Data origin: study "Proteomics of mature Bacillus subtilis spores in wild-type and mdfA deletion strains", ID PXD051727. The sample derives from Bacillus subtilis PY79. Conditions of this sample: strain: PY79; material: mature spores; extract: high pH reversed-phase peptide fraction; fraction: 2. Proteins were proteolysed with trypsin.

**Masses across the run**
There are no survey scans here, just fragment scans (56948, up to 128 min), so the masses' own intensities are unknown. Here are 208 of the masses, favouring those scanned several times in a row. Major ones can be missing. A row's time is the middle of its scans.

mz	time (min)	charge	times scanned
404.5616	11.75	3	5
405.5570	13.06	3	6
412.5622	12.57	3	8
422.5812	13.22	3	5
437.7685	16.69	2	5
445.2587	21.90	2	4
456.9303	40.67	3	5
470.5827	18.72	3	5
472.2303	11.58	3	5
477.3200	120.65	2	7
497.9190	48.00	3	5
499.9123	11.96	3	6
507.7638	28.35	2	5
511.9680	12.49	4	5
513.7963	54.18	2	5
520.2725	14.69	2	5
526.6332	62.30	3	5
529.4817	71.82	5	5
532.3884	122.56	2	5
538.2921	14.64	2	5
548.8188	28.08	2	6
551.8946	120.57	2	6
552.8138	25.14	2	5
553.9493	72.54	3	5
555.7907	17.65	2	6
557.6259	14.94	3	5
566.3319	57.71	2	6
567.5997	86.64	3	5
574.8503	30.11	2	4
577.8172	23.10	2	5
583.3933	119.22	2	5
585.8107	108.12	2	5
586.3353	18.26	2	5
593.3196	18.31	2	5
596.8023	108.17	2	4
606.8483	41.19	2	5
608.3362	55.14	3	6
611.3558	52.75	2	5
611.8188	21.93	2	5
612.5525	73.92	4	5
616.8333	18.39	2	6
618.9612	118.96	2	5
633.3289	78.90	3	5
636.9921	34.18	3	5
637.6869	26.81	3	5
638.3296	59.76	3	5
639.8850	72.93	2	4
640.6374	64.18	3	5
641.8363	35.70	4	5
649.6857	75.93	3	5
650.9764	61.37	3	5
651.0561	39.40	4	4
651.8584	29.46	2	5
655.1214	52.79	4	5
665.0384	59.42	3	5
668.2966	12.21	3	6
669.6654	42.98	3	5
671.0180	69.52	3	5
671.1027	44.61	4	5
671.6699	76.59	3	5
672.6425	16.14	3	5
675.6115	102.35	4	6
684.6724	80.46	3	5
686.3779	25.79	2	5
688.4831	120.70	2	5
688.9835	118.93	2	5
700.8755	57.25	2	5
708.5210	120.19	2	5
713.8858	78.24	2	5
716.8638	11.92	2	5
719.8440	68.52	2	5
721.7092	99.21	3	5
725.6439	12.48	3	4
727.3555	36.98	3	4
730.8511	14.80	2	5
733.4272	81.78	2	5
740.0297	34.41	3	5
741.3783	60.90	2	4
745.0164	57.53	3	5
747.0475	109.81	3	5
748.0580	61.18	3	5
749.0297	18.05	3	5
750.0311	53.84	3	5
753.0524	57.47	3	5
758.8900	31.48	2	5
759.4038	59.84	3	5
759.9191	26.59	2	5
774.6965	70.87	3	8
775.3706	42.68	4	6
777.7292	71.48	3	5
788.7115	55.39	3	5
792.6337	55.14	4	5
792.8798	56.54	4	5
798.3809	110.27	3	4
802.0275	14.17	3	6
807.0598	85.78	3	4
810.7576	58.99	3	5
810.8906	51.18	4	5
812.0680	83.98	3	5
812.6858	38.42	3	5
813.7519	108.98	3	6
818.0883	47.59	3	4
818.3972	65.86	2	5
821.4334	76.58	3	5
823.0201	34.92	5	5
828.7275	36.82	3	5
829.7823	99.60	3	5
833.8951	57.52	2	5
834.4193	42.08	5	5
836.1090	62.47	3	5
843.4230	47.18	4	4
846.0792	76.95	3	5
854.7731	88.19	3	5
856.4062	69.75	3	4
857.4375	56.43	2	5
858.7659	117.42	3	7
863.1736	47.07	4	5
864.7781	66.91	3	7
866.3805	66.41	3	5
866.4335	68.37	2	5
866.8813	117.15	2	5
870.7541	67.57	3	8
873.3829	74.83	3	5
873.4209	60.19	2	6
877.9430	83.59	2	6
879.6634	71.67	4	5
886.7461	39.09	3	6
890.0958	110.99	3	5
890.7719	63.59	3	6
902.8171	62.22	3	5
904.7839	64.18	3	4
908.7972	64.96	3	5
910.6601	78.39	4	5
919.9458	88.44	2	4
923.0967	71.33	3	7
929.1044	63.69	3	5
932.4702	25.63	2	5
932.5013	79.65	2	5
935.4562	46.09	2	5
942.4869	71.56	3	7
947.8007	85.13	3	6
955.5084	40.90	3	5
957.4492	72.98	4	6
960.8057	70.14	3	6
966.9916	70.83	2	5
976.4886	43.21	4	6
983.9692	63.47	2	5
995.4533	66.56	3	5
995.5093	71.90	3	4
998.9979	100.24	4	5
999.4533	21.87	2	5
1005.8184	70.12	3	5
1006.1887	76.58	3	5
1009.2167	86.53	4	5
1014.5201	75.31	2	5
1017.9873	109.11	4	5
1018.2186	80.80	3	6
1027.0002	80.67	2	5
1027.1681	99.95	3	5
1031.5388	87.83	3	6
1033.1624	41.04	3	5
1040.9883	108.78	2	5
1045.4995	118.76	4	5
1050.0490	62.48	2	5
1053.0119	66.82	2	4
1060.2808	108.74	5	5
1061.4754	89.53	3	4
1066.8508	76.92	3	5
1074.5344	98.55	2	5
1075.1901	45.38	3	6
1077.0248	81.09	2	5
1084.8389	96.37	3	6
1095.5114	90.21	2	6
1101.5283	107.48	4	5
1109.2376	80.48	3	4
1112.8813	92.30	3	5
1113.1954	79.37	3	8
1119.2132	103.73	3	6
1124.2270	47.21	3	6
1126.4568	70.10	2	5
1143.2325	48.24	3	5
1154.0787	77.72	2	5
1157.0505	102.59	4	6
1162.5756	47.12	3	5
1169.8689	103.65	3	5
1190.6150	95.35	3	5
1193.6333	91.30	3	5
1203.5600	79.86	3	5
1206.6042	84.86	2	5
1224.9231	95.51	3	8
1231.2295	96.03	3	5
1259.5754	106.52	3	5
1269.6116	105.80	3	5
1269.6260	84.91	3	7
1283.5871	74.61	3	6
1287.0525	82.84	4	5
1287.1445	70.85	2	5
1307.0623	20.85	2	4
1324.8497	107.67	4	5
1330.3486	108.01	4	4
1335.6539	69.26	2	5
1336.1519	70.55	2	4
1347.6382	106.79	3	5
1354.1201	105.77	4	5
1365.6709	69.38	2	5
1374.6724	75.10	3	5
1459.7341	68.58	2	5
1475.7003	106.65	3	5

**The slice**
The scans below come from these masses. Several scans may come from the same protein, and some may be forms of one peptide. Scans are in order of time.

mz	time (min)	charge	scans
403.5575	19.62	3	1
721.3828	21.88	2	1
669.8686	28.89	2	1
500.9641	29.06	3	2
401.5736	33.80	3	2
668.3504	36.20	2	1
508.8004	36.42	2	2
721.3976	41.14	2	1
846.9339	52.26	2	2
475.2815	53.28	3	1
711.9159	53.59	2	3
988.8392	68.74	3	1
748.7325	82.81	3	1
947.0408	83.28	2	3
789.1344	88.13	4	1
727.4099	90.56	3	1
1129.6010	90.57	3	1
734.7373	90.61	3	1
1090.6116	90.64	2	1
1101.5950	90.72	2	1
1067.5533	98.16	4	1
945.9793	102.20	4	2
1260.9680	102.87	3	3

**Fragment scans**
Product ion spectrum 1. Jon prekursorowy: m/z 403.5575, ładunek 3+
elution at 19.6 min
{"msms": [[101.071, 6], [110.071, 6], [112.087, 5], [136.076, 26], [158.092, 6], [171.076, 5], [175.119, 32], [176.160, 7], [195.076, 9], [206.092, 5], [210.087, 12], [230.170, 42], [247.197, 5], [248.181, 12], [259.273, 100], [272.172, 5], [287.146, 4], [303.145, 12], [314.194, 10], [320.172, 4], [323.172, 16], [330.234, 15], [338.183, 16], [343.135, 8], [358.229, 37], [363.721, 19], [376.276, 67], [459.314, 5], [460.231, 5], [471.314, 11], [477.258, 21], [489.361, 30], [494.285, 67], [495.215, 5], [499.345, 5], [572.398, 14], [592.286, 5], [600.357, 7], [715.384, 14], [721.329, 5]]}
Peak labels:
  101.071 imm Q
  112.087 imm R-NH3
  136.076 imm Y
  158.092 y1-NH3
  175.119 y1
  230.170 cleaved tag
  314.194 y2-NH3
  330.234 a1
  358.229 b1
  471.314 b2
  477.258 y3-NH3
  494.285 y3
  592.286 y4-NH3
  600.357 b3
  715.384 b4
  721.329 y5-NH3
Best match: [+229.1629]-QLEDYRR
Assignment confidence: almost certain, 99%
From: 5-methyltetrahydropteroyltriglutamate--homocysteine methyltransferase (metE, P80877)

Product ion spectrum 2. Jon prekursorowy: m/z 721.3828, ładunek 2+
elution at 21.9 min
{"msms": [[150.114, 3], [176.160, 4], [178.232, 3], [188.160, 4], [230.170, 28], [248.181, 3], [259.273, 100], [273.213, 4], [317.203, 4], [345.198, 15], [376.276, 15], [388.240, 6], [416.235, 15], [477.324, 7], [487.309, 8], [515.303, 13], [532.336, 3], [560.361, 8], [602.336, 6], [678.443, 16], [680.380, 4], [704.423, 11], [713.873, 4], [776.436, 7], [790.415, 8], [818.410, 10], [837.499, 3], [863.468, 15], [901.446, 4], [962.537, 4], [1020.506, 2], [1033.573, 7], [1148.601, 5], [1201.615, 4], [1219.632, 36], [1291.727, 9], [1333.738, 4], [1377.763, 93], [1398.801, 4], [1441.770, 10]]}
Peak labels:
  230.170 cleaved tag
  317.203 a1
  345.198 b1
  376.276 y1
  388.240 a2
  416.235 b2
  477.324 y2
  487.309 a3
  515.303 b3
  560.361 y3-CH4SO
  602.336 b4
  776.436 y5-CH4SO
  790.415 a6
  818.410 b6
  863.468 y6-CH4SO
  901.446 b7-CH4SO
  962.537 y7-CH4SO
  1033.573 y8-CH4SO
  1441.770 precursor
Best match: [+229.1629]-DAVSSEM[+15.9949]TK[+229.1629]
Assignment confidence: almost certain, 99%
From: 5-methyltetrahydropteroyltriglutamate--homocysteine methyltransferase (metE, P80877)

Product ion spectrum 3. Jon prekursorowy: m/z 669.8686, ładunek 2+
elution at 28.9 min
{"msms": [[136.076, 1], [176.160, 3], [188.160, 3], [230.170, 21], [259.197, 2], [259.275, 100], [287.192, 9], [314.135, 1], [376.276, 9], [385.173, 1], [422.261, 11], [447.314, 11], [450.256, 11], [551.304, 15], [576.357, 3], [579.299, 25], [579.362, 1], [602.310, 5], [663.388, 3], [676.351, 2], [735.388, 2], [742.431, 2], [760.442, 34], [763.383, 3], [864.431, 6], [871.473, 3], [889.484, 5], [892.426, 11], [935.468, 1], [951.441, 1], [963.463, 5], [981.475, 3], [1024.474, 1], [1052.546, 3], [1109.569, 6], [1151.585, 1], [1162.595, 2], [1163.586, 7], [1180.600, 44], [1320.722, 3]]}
Peak labels:
  136.076 imm Y
  230.170 cleaved tag
  259.197 a1
  287.192 b1
  314.135 int(EPS)
  376.276 y1
  385.173 int(PSEA)
  422.261 a2
  447.314 y2
  450.256 b2
  551.304 a3
  576.357 y3
  579.299 b3
  663.388 y4
  676.351 b4
  735.388 a5
  742.431 y5-H2O
  760.442 y5
  763.383 b5
  864.431 a6
  871.473 y6-H2O
  889.484 y6
  892.426 b6
  935.468 a7
  963.463 b7
  1052.546 y7
Best match: [+229.1629]-GYEPSEAK[+229.1629]
Assignment confidence: almost certain, 99%
From: 5-methyltetrahydropteroyltriglutamate--homocysteine methyltransferase (metE, P80877)

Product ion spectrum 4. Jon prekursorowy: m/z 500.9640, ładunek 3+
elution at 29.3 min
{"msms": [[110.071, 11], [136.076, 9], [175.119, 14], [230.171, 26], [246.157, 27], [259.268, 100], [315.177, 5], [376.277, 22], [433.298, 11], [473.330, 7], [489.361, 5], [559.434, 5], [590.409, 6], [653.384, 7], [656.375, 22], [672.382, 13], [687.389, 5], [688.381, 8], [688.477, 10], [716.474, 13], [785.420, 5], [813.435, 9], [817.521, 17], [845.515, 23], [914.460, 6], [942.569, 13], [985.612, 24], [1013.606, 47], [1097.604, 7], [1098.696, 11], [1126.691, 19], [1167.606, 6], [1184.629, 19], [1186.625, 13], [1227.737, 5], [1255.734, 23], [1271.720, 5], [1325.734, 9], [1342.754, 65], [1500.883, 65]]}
Peak labels:
  175.119 y1
  230.171 cleaved tag
  246.157 y2
  559.434 a1
  656.375 y6
  688.477 a2
  716.474 b2
  785.420 y7
  817.521 a3
  845.515 b3
  914.460 y8
  942.569 b4
  985.612 a5
  1013.606 b5
  1098.696 a6
  1126.691 b6
  1227.737 a7
  1255.734 b7
  1500.883 precursor
Best match: [+229.1629]-K[+229.1629]EEPALEAR
Assignment confidence: almost certain, 99%
From: Spore coat protein O (cotO, O31622)

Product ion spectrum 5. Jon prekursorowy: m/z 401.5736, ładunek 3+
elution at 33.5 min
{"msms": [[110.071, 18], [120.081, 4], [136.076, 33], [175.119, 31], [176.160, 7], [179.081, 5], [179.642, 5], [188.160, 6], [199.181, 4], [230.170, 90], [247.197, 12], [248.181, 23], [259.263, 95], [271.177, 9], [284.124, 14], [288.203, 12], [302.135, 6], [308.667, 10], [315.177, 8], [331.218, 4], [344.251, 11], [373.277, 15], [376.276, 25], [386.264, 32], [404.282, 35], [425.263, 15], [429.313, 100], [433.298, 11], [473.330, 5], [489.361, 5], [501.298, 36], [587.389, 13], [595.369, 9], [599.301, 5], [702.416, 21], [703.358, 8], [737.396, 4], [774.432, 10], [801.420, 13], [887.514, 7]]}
Peak labels:
  175.119 y1
  230.170 cleaved tag
  271.177 y2-NH3
  284.124 int(DSV-H2O)
  288.203 y2
  302.135 int(DSV)
  308.667 b3²⁺
  501.298 b2
  587.389 y5
  599.301 b3-NH3
  702.416 y6
  703.358 b4
Best match: [+229.1629]-RN[+0.9840]DSVLLR
Assignment confidence: almost certain, 99%
From: Spore coat protein O (cotO, O31622)

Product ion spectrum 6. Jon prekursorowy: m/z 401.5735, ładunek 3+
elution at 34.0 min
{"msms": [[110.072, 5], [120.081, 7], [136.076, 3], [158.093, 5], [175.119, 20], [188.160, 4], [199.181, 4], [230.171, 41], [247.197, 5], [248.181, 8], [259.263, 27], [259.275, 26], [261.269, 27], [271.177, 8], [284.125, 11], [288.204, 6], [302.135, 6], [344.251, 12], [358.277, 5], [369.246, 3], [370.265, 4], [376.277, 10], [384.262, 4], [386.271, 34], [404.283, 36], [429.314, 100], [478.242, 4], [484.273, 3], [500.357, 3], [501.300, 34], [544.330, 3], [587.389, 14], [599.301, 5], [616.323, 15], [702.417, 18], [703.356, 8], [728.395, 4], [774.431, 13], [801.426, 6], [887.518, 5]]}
Same precursor as scan 5. The peaks in common include scan 5's b2, b4, y1, y2, y5 and y6.
Peak labels:
  158.093 y1-NH3
  175.119 y1
  230.171 cleaved tag
  271.177 y2-NH3
  284.125 int(DSV-H2O)
  288.204 y2
  302.135 int(DSV)
  358.277 a1
  384.262 y3-NH3
  386.271 b1
  484.273 b2-NH3
  500.357 y4
  501.300 b2
  587.389 y5
  599.301 b3-NH3
  616.323 b3
  702.417 y6
  703.356 b4
Best match: [+229.1629]-RN[+0.9840]DSVLLR
Assignment confidence: almost certain, 99%
From: Spore coat protein O (cotO, O31622)

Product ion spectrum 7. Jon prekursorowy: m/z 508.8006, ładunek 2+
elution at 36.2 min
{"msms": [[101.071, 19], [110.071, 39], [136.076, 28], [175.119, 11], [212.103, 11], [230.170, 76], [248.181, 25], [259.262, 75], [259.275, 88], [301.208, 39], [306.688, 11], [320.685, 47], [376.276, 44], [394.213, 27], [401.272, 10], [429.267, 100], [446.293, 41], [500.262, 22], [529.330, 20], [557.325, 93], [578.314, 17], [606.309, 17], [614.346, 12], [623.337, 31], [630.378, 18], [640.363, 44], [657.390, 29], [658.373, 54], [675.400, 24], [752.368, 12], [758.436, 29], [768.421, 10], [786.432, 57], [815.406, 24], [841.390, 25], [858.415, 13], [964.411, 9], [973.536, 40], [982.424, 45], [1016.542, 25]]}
Peak labels:
  101.071 imm Q
  230.170 cleaved tag
  301.208 b1
  401.272 a2
  429.267 b2
  529.330 a3
  557.325 b3
  630.378 a4
  640.363 b4-H2O
  658.373 b4
  758.436 a5
  768.421 b5-H2O
  786.432 b5
Best match: [+229.1629]-AQQTQLV
Assignment confidence: highly likely, 90%
From: 5-methyltetrahydropteroyltriglutamate--homocysteine methyltransferase (metE, P80877)

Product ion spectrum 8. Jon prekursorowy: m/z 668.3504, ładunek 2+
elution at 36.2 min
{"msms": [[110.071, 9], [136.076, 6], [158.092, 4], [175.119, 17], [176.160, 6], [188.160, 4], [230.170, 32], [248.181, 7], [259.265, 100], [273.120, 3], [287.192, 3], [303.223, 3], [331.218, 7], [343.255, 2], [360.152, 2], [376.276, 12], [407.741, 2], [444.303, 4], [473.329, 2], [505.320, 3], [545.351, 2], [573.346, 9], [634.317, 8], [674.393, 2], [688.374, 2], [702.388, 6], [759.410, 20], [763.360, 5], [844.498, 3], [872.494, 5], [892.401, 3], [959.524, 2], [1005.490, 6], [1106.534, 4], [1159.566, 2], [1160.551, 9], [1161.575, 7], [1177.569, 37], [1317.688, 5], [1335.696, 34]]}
Peak labels:
  158.092 y1-NH3
  175.119 y1
  230.170 cleaved tag
  273.120 y2-NH3
  303.223 a1
  331.218 b1
  360.152 y3-NH3
  444.303 b2
  545.351 a3
  573.346 b3
  634.317 y6
  674.393 a4
  702.388 b4
  759.410 b5
  763.360 y7
  844.498 a6
  872.494 b6
  892.401 y8
  959.524 b7
  1005.490 y9
  1161.575 b9
  1335.696 precursor
Best match: [+229.1629]-TLEEGLSSDR
Assignment confidence: almost certain, 99%
From: Homoserine dehydrogenase (hom, P19582)

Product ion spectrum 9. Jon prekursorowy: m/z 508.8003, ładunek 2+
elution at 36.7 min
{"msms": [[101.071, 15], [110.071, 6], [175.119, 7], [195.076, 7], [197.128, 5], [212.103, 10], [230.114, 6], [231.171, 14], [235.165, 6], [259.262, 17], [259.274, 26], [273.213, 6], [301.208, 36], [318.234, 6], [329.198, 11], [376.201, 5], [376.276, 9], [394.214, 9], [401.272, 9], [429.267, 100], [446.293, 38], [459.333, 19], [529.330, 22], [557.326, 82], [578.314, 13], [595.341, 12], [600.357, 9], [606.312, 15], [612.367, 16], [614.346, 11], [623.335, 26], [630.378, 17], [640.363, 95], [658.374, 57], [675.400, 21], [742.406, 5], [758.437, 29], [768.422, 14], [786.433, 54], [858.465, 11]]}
The same precursor as scan 7. Shared peaks include that scan's b1, b2, b3, b4 and b5.
Peak labels:
  101.071 imm Q
  212.103 int(QT-H2O)
  230.114 int(QT)
  231.171 y2
  273.213 a1
  301.208 b1
  401.272 a2
  429.267 b2
  529.330 a3
  557.326 b3
  630.378 a4
  640.363 b4-H2O
  658.374 b4
  758.437 a5
  768.422 b5-H2O
  786.433 b5
Best match: [+229.1629]-AQQTQLV
Assignment confidence: highly likely, 90%
From: 5-methyltetrahydropteroyltriglutamate--homocysteine methyltransferase (metE, P80877)

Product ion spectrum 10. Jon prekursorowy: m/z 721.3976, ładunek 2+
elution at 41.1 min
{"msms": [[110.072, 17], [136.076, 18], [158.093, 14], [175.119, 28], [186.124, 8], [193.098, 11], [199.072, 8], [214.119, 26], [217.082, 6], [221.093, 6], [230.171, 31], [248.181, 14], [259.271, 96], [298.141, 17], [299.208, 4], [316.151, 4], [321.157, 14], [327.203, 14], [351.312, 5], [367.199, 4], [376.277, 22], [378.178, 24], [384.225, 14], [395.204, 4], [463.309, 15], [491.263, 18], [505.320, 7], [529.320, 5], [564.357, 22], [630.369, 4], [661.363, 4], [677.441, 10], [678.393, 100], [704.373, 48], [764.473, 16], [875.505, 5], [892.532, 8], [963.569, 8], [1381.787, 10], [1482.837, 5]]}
Peak labels:
  136.076 imm Y
  199.072 b2-H2O
  217.082 b2
  230.171 cleaved tag
  298.141 b3-H2O
  316.151 b3
  376.277 y1
  463.309 y2
  564.357 y3
  677.441 y4
  764.473 y5
  875.505 y6-NH3
  892.532 y6
  963.569 y7
Best match: DTVYAQSLTSK[+229.1629]
Assignment confidence: highly likely, 90%
From: 5-methyltetrahydropteroyltriglutamate--homocysteine methyltransferase (metE, P80877)

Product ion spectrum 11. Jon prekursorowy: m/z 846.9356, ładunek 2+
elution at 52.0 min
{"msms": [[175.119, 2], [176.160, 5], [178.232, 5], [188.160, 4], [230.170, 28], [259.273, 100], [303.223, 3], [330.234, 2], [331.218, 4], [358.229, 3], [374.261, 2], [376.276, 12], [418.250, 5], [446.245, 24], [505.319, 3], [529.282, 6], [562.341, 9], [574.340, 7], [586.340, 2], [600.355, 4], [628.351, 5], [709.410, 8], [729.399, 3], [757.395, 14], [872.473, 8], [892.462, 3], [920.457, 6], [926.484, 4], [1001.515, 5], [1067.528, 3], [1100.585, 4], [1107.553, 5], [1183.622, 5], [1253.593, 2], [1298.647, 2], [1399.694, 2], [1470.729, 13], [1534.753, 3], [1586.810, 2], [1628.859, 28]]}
Peak labels:
  230.170 cleaved tag
  303.223 a1
  331.218 b1
  376.276 y1
  418.250 a2
  446.245 b2
  505.319 y2
  529.282 b3-CH4SO
  562.341 y3
  628.351 b4-CH4SO
  709.410 y4
  757.395 b5-CH4SO
  872.473 y5
  920.457 b6-CH4SO
  1001.515 y6
  1067.528 b7-CH4SO
  1100.585 y7
  1183.622 y8-CH4SO
  1253.593 b9-CH4SO
  1298.647 y9-CH4SO
Best match: [+229.1629]-TDM[+15.9949]VEYFGEK[+229.1629]
Assignment confidence: almost certain, 99%
From: 5-methyltetrahydropteroyltriglutamate--homocysteine methyltransferase (metE, P80877)

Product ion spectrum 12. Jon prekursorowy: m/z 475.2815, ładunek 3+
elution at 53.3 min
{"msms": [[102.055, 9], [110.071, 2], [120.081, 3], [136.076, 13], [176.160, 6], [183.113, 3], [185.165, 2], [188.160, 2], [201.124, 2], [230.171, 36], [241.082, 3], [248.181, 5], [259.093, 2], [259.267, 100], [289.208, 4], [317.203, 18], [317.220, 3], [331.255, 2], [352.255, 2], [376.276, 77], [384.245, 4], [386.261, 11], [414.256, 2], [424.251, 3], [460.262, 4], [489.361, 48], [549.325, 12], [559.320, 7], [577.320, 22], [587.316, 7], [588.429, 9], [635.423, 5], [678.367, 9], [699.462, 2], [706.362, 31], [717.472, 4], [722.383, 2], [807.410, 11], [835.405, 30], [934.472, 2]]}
Peak labels:
  102.055 imm E
  136.076 imm Y
  230.171 cleaved tag
  241.082 int(EE-H2O)
  259.093 int(EE)
  289.208 a1
  317.203 b1
  376.276 y1
  386.261 a2
  414.256 b2
  489.361 y2
  549.325 a3
  577.320 b3
  588.429 y3
  678.367 a4
  699.462 y4-H2O
  706.362 b4
  717.472 y4
  807.410 a5
  835.405 b5
  934.472 b6
Best match: [+229.1629]-SPYEEVLK[+229.1629] with an M+1 precursor
Assignment confidence: almost certain, 99%
From: Homoserine dehydrogenase (hom, P19582)

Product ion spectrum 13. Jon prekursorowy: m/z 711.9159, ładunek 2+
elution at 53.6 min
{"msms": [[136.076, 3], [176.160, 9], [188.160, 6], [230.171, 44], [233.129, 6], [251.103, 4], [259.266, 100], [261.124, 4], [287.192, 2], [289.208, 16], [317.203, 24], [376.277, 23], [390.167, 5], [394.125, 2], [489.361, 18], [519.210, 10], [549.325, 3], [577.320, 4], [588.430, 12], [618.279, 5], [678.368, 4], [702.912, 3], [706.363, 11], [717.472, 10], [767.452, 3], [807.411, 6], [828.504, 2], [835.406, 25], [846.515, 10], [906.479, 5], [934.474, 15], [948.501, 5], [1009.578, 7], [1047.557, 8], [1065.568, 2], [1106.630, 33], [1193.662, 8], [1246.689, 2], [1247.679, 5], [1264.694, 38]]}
Peak labels:
  136.076 imm Y
  230.171 cleaved tag
  233.129 int(PY-CO)
  261.124 int(PY)
  289.208 a1
  317.203 b1
  376.277 y1
  390.167 int(PYE)
  489.361 y2
  519.210 int(PYEE)
  549.325 a3
  577.320 b3
  588.430 y3
  618.279 int(PYEEV)
  678.368 a4
  702.912 precursor-H2O²⁺
  706.363 b4
  717.472 y4
  807.411 a5
  828.504 y5-H2O
  835.406 b5
  846.515 y5
  906.479 a6
  934.474 b6
  1009.578 y6
  1047.557 b7
  1106.630 y7
Best match: [+229.1629]-SPYEEVLK[+229.1629]
Assignment confidence: almost certain, 99%
From: Homoserine dehydrogenase (hom, P19582)

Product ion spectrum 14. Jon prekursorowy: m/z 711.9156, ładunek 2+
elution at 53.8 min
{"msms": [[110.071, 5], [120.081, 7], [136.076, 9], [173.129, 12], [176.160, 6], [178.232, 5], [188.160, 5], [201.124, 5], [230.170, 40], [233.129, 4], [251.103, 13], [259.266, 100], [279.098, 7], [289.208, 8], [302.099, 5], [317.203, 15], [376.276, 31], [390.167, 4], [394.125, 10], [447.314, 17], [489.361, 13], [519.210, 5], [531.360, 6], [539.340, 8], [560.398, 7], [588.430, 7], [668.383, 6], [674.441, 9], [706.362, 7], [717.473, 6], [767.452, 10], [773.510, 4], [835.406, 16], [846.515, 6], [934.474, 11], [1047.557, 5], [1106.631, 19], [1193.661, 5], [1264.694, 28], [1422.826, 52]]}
Same precursor as scan 13 and at about the same time. The peaks in common include that scan's b6, b7, y1, y2, y3, y4, y5 and y7.
Peak labels:
  136.076 imm Y
  230.170 cleaved tag
  289.208 a1
  317.203 b1
  376.276 y1
  390.167 int(PYE)
  489.361 y2
  519.210 int(PYEE)
  588.430 y3
  706.362 b4
  717.473 y4
  835.406 b5
  846.515 y5
  934.474 b6
  1047.557 b7
  1106.631 y7
  1422.826 precursor
Best match: [+229.1629]-SPYEEVLK[+229.1629]
Assignment confidence: almost certain, 99%
From: Homoserine dehydrogenase (hom, P19582)

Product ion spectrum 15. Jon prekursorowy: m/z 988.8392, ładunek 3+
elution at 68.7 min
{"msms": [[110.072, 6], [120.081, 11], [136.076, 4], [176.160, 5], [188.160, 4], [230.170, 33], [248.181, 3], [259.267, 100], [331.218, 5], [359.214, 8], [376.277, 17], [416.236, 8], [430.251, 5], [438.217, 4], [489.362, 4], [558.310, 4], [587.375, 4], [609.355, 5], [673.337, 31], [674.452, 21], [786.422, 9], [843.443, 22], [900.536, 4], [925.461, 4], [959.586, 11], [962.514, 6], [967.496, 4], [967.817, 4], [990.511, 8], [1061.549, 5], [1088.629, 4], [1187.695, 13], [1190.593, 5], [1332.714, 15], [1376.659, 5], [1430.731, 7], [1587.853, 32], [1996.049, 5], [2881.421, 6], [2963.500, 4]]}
Peak labels:
  120.081 imm F
  230.170 cleaved tag
  331.218 a1
  359.214 b1
  376.277 y1
  430.251 b2
  558.310 b3
  673.337 b4
  674.452 y4
  786.422 b5
  843.443 b6
  959.586 y7
  962.514 a7
  990.511 b7
  1061.549 b8
  1088.629 y8
  1187.695 y9
  1190.593 b9
  1376.659 b11
  1587.853 y13
  2963.500 precursor
Best match: [+229.1629]-EAQDLGFAEADPTSDVEGLDAARK[+229.1629] with an M+1 precursor
Assignment confidence: almost certain, 99%
From: Homoserine dehydrogenase (hom, P19582)

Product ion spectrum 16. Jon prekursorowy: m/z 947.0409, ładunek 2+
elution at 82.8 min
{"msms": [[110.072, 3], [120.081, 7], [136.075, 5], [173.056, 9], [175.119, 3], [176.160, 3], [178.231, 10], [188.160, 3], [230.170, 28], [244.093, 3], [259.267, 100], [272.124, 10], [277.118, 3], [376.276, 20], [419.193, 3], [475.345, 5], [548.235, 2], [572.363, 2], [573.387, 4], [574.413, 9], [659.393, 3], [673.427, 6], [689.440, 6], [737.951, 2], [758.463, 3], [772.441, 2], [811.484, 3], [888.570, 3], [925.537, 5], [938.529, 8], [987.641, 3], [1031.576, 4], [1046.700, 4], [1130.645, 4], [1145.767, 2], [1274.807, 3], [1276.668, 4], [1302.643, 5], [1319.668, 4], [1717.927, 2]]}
Peak labels: none made
Best match: none found

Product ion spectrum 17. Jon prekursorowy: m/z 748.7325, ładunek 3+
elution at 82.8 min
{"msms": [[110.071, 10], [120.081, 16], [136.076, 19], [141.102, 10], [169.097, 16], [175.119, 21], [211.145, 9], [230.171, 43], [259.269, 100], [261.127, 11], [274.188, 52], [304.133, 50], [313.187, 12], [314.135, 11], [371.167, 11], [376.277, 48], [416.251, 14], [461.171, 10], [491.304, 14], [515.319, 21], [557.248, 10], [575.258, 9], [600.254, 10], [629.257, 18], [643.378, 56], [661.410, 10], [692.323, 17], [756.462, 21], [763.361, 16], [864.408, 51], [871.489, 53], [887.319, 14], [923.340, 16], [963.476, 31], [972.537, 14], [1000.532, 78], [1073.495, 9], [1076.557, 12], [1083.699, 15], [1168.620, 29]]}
Peak labels:
  141.102 int(PA-CO)
  169.097 int(PA)
  175.119 y1
  230.171 cleaved tag
  274.188 y2
  416.251 b1
  515.319 b2
  643.378 b3
  692.323 y6
  756.462 b4
  763.361 y7
  864.408 y8
  871.489 b5
  963.476 y9
  972.537 a6
  1000.532 b6
  1076.557 y10
  1168.620 b8
Best match: [+229.1629]-WVQIDEPALVTASSEDVR
Assignment confidence: almost certain, 99%
From: 5-methyltetrahydropteroyltriglutamate--homocysteine methyltransferase (metE, P80877)

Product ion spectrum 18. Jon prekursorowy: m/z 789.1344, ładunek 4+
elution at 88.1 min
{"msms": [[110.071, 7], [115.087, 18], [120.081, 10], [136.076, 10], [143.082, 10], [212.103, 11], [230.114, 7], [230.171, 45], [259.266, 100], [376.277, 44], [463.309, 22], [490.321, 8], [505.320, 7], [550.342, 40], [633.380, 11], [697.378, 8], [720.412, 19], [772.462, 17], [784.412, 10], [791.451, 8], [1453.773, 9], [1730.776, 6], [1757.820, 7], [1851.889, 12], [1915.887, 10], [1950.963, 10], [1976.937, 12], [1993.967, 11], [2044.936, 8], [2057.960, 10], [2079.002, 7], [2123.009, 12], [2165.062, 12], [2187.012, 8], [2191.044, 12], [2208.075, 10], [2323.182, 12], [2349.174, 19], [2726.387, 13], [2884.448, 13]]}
Peak labels: none made
Best match: unknown

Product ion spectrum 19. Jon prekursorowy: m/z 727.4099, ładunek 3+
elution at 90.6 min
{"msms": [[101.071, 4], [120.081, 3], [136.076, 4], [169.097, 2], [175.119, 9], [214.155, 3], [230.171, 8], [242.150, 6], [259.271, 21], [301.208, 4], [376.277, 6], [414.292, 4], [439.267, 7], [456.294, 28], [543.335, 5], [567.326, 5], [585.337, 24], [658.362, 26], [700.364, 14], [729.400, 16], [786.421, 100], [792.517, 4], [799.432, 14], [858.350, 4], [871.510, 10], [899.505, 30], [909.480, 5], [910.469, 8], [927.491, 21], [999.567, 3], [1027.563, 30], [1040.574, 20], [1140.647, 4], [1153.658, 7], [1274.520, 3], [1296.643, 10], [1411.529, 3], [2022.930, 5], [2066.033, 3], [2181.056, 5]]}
Peak labels:
  101.071 imm Q
  169.097 int(PA)
  175.119 y1
  214.155 int(IQ-CO)
  230.171 cleaved tag
  242.150 int(IQ)
  301.208 b1
  414.292 b2
  439.267 y4-NH3
  456.294 y4
  543.335 b3
  567.326 y5-H2O
  585.337 y5
  658.362 b4
  700.364 y6
  729.400 b5
  786.421 b6
  799.432 y7
  871.510 a7
  899.505 b7
  909.480 y8-H2O
  910.469 y8-NH3
  927.491 y8
  999.567 a8
  1027.563 b8
  1040.574 y9
  1140.647 b9
  1153.658 y10
Best match: [+229.1629]-ALEDAGIQIIQVDEPALR
Assignment confidence: almost certain, 99%
From: 5-methyltetrahydropteroyltriglutamate--homocysteine methyltransferase (metE, P80877)

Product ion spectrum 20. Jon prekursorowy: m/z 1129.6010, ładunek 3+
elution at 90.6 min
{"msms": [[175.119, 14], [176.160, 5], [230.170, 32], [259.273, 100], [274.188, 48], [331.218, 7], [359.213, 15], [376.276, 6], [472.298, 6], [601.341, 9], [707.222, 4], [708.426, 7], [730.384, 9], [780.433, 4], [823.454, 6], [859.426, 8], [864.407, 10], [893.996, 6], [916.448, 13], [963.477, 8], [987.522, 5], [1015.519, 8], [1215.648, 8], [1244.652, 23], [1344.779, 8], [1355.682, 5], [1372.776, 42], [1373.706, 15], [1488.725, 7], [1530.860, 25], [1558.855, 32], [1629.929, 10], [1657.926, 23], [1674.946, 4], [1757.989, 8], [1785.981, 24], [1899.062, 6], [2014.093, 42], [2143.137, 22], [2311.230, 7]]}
Relative to scan 17, this peptide measures about 1142.61 Da heavier. Recurring here: that scan's y1, y2, y8 and y9. Moved by the same mass: that scan's b1 to 1558.855 (b9 here), b2 to 1657.926 (b10 here), b3 to 1785.981 (b11 here), b4 to 1899.062 (b12 here), b5 to 2014.093 (b13 here).
Peak labels:
  175.119 y1
  230.170 cleaved tag
  274.188 y2
  331.218 a1
  359.213 b1
  472.298 b2
  601.341 b3
  730.384 b4
  859.426 b5
  864.407 y8
  916.448 b6
  963.477 y9
  987.522 a7
  1015.519 b7
  1244.652 y12
  1344.779 a8
  1355.682 y13-H2O
  1372.776 b8
  1373.706 y13
  1488.725 y14
  1530.860 a9
  1558.855 b9
  1629.929 a10
  1657.926 b10
  1757.989 a11
  1785.981 b11
  1899.062 b12
  2014.093 b13
  2143.137 b14
  2311.230 b16
Best match: [+229.1629]-ELEEEGVK[+229.1629]WVQIDEPALVTASSEDVR
Assignment confidence: almost certain, 99%
From: 5-methyltetrahydropteroyltriglutamate--homocysteine methyltransferase (metE, P80877)

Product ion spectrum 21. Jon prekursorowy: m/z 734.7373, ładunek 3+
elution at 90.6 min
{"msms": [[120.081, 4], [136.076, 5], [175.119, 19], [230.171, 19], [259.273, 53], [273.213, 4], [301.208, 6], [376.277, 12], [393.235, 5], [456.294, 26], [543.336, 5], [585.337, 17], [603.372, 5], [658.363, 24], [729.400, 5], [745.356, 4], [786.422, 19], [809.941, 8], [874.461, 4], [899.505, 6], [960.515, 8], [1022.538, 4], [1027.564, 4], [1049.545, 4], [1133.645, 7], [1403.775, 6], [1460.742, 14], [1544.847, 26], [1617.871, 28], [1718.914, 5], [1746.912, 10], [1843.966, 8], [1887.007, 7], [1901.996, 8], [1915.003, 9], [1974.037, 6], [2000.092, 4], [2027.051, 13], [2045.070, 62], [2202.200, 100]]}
Peak labels: none made
Best match: unidentified

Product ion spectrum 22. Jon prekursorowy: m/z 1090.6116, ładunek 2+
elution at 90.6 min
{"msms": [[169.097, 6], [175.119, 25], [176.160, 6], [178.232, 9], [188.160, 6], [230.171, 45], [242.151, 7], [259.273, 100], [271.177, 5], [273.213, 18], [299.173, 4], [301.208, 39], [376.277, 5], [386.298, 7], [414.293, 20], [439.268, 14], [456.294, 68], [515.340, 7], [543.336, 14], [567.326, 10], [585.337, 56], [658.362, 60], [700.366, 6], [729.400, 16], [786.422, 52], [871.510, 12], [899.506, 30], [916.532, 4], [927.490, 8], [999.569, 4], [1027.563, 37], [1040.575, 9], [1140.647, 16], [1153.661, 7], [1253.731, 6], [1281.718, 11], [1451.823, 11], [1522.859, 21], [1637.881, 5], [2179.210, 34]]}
Same neutral mass as scan 19, at another charge and at about the same time. The peaks in common include scan 19's b9, y1, y4, y5, y6, y8, y9 and y10.
Peak labels:
  169.097 int(PA)
  175.119 y1
  230.171 cleaved tag
  242.151 int(IQ)
  271.177 y2-NH3
  273.213 a1
  299.173 int(GIQ)
  301.208 b1
  386.298 a2
  414.293 b2
  439.268 y4-NH3
  456.294 y4
  515.340 a3
  543.336 b3
  567.326 y5-H2O
  585.337 y5
  658.362 b4
  700.366 y6
  729.400 b5
  786.422 b6
  871.510 a7
  899.506 b7
  927.490 y8
  999.569 a8
  1027.563 b8
  1040.575 y9
  1140.647 b9
  1153.661 y10
  1253.731 b10
  1281.718 y11
  1451.823 y13
  1522.859 y14
  1637.881 y15
Best match: [+229.1629]-ALEDAGIQIIQVDEPALR
Assignment confidence: almost certain, 99%
From: 5-methyltetrahydropteroyltriglutamate--homocysteine methyltransferase (metE, P80877)

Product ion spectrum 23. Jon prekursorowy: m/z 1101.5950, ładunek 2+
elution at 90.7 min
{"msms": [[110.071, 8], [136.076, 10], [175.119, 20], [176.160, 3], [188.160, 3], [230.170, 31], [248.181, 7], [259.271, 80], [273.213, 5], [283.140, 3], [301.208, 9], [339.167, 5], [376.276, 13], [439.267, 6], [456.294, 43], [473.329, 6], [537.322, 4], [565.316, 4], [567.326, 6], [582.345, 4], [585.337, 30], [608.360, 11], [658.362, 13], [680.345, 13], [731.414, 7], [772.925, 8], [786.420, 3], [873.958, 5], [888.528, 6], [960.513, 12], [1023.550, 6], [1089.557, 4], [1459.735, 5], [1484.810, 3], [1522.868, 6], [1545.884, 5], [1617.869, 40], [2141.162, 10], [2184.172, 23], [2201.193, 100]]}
Peak labels:
  175.119 y1
  230.170 cleaved tag
  273.213 a1
  301.208 b1
  439.267 y4-NH3
  456.294 y4
  567.326 y5-H2O
  585.337 y5
  658.362 b4
  772.925 y14²⁺
  786.420 b6
  1617.869 b13
Best match: [+229.1629]-ALEDAGIQIIQVDEPALR, carrying a sodium ion in place of a proton (+21.982 Da) at an undetermined site
Assignment confidence: about even, 40%
Close rivals: another sequence or form (about even, 60%)
From: 5-methyltetrahydropteroyltriglutamate--homocysteine methyltransferase (metE, P80877), if the peptide is right

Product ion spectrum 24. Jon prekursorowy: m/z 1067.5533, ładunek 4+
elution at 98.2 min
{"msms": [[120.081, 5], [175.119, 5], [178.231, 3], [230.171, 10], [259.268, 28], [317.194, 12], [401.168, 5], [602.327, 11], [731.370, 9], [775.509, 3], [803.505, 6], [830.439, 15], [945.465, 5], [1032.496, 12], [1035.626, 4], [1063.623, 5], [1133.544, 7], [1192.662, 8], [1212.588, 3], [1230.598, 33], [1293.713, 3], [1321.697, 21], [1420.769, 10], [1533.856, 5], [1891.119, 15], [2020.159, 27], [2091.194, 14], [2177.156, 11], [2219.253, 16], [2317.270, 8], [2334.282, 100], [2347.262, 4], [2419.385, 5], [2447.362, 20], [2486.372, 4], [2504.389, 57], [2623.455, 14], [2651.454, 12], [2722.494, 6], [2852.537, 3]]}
Peak labels:
  120.081 imm F
  175.119 y1
  230.171 cleaved tag
  317.194 y3
  401.168 int(DPTS)
  602.327 y6
  731.370 y7
  775.509 a3
  803.505 b3
  830.439 y8
  945.465 y9
  1032.496 y10
  1035.626 a5
  1063.623 b5
  1133.544 y11
  1192.662 b6
  1212.588 y12-H2O
  1230.598 y12
  1293.713 a7
  1321.697 b7
  1420.769 b8
  1533.856 b9
  1891.119 b10
  2020.159 b11
  2091.194 b12
  2219.253 b13
  2317.270 b14-NH3
  2334.282 b14
  2419.385 a15
  2447.362 b15
  2486.372 b16-H2O
  2504.389 b16
  2623.455 a17
  2651.454 b17
  2722.494 b18
Best match: [+229.1629]-EK[+229.1629]SPYEEVLK[+229.1629]EAQDLGFAEADPTSDVEGLDAAR
Assignment confidence: almost certain, 99%
From: Homoserine dehydrogenase (hom, P19582)

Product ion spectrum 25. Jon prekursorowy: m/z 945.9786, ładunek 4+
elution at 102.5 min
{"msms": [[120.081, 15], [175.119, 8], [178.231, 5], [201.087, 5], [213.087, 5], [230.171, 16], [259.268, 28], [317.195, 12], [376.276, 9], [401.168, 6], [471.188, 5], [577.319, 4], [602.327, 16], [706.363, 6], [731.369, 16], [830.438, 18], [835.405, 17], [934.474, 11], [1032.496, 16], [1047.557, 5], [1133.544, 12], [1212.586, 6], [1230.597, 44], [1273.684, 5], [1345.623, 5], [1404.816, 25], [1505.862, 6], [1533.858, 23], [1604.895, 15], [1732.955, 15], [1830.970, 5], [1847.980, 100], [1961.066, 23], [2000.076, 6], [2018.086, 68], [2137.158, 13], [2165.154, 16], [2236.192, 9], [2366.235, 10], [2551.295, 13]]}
Compared with scan 24, the neutral mass is about 486.30 Da lighter. Shared peaks include that scan's y1, y3, y6, y7, y8, y10, y11 and y12. Moved by the same mass: scan 24's b5 to 577.319 (b3 here), b6 to 706.363 (b4 here), b7 to 835.405 (b5 here), b8 to 934.474 (b6 here), b9 to 1047.557 (b7 here).
Peak labels:
  120.081 imm F
  175.119 y1
  201.087 int(EA)
  213.087 int(DP)
  230.171 cleaved tag
  317.195 y3
  401.168 int(DPTS)
  577.319 b3
  602.327 y6
  706.363 b4
  731.369 y7
  830.438 y8
  835.405 b5
  934.474 b6
  1032.496 y10
  1047.557 b7
  1133.544 y11
  1212.586 y12-H2O
  1230.597 y12
  1345.623 y13
  1404.816 b8
  1505.862 a9
  1533.858 b9
  1604.895 b10
  1732.955 b11
  1830.970 b12-NH3
  1847.980 b12
  1961.066 b13
  2000.076 b14-H2O
  2018.086 b14
  2137.158 a15
  2165.154 b15
  2236.192 b16
  2551.295 b19
Best match: [+229.1629]-SPYEEVLK[+229.1629]EAQDLGFAEADPTSDVEGLDAAR
Assignment confidence: almost certain, 99%
From: Homoserine dehydrogenase (hom, P19582)

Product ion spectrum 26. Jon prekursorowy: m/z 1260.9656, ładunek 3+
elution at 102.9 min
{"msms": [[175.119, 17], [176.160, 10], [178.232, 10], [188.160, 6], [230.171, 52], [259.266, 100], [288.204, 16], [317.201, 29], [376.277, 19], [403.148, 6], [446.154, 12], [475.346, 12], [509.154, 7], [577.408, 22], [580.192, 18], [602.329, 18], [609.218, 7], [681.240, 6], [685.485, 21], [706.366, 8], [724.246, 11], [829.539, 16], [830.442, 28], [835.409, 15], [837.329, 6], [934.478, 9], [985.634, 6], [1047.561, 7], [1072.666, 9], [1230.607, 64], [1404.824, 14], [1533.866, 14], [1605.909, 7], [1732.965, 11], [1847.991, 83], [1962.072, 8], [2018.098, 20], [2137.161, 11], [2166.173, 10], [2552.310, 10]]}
Same neutral mass as scan 25, in a different charge state and at about the same time. The peaks in common include that scan's b9, b11, b12, b14, y1, y6, y8 and y12.
Peak labels:
  175.119 y1
  230.171 cleaved tag
  317.201 b1
  602.329 y6
  706.366 b4
  830.442 y8
  835.409 b5
  934.478 b6
  1047.561 b7
  1230.607 y12
  1404.824 b8
  1533.866 b9
  1732.965 b11
  1847.991 b12
  2018.098 b14
Best match: [+229.1629]-SPYEEVLK[+229.1629]EAQDLGFAEADPTSDVEGLDAAR
Assignment confidence: highly likely, 90%
From: Homoserine dehydrogenase (hom, P19582)

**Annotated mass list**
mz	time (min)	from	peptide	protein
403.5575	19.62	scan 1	[+229.1629]-QLEDYRR	metE
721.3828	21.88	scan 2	[+229.1629]-DAVSSEM[+15.9949]TK[+229.1629]	metE
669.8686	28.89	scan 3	[+229.1629]-GYEPSEAK[+229.1629]	metE
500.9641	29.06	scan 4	[+229.1629]-K[+229.1629]EEPALEAR	cotO
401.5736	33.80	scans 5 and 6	[+229.1629]-RN[+0.9840]DSVLLR	cotO
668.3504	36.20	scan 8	[+229.1629]-TLEEGLSSDR	hom
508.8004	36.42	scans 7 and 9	[+229.1629]-AQQTQLV	metE
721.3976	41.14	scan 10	DTVYAQSLTSK[+229.1629]	metE
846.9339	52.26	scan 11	[+229.1629]-TDM[+15.9949]VEYFGEK[+229.1629]	metE
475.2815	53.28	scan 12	[+229.1629]-SPYEEVLK[+229.1629] with an M+1 precursor	hom
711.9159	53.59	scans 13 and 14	[+229.1629]-SPYEEVLK[+229.1629]	hom
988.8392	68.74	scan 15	[+229.1629]-EAQDLGFAEADPTSDVEGLDAARK[+229.1629] with an M+1 precursor	hom
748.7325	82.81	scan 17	[+229.1629]-WVQIDEPALVTASSEDVR	metE
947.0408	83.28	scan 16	no label	-
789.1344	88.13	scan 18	no label	-
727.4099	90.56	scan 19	[+229.1629]-ALEDAGIQIIQVDEPALR	metE
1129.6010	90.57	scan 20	[+229.1629]-ELEEEGVK[+229.1629]WVQIDEPALVTASSEDVR	metE
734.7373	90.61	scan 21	no label	-
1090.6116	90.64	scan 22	[+229.1629]-ALEDAGIQIIQVDEPALR	metE
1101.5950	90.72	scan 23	[+229.1629]-ALEDAGIQIIQVDEPALR, carrying a sodium ion in place of a proton (+21.982 Da) at an undetermined site (only a guess)	metE, if the peptide is right
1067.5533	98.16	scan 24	[+229.1629]-EK[+229.1629]SPYEEVLK[+229.1629]EAQDLGFAEADPTSDVEGLDAAR	hom
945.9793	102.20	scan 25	[+229.1629]-SPYEEVLK[+229.1629]EAQDLGFAEADPTSDVEGLDAAR	hom
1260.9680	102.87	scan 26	[+229.1629]-SPYEEVLK[+229.1629]EAQDLGFAEADPTSDVEGLDAAR	hom

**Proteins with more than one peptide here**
- Scans 1, 2, 3, 7, 9, 10, 11, 17, 19, 20 and 22: 9 peptides of 5-methyltetrahydropteroyltriglutamate--homocysteine methyltransferase (metE, P80877). These scans cover residues 104-112, 138-144, 169-176, 192-217, 492-501, 540-550, 591-608 and 756-762 of its 762 residues. Scan 23 may belong here too.
- Scans 4, 5 and 6: 2 peptides of Spore coat protein O (cotO, O31622). These scans cover residues 119-127 and 197-204 of its 227 residues.
- Scans 8, 12, 13, 14, 15, 24, 25 and 26: 5 peptides of Homoserine dehydrogenase (hom, P19582). These scans cover residues 141-150 and 172-205 of its 433 residues.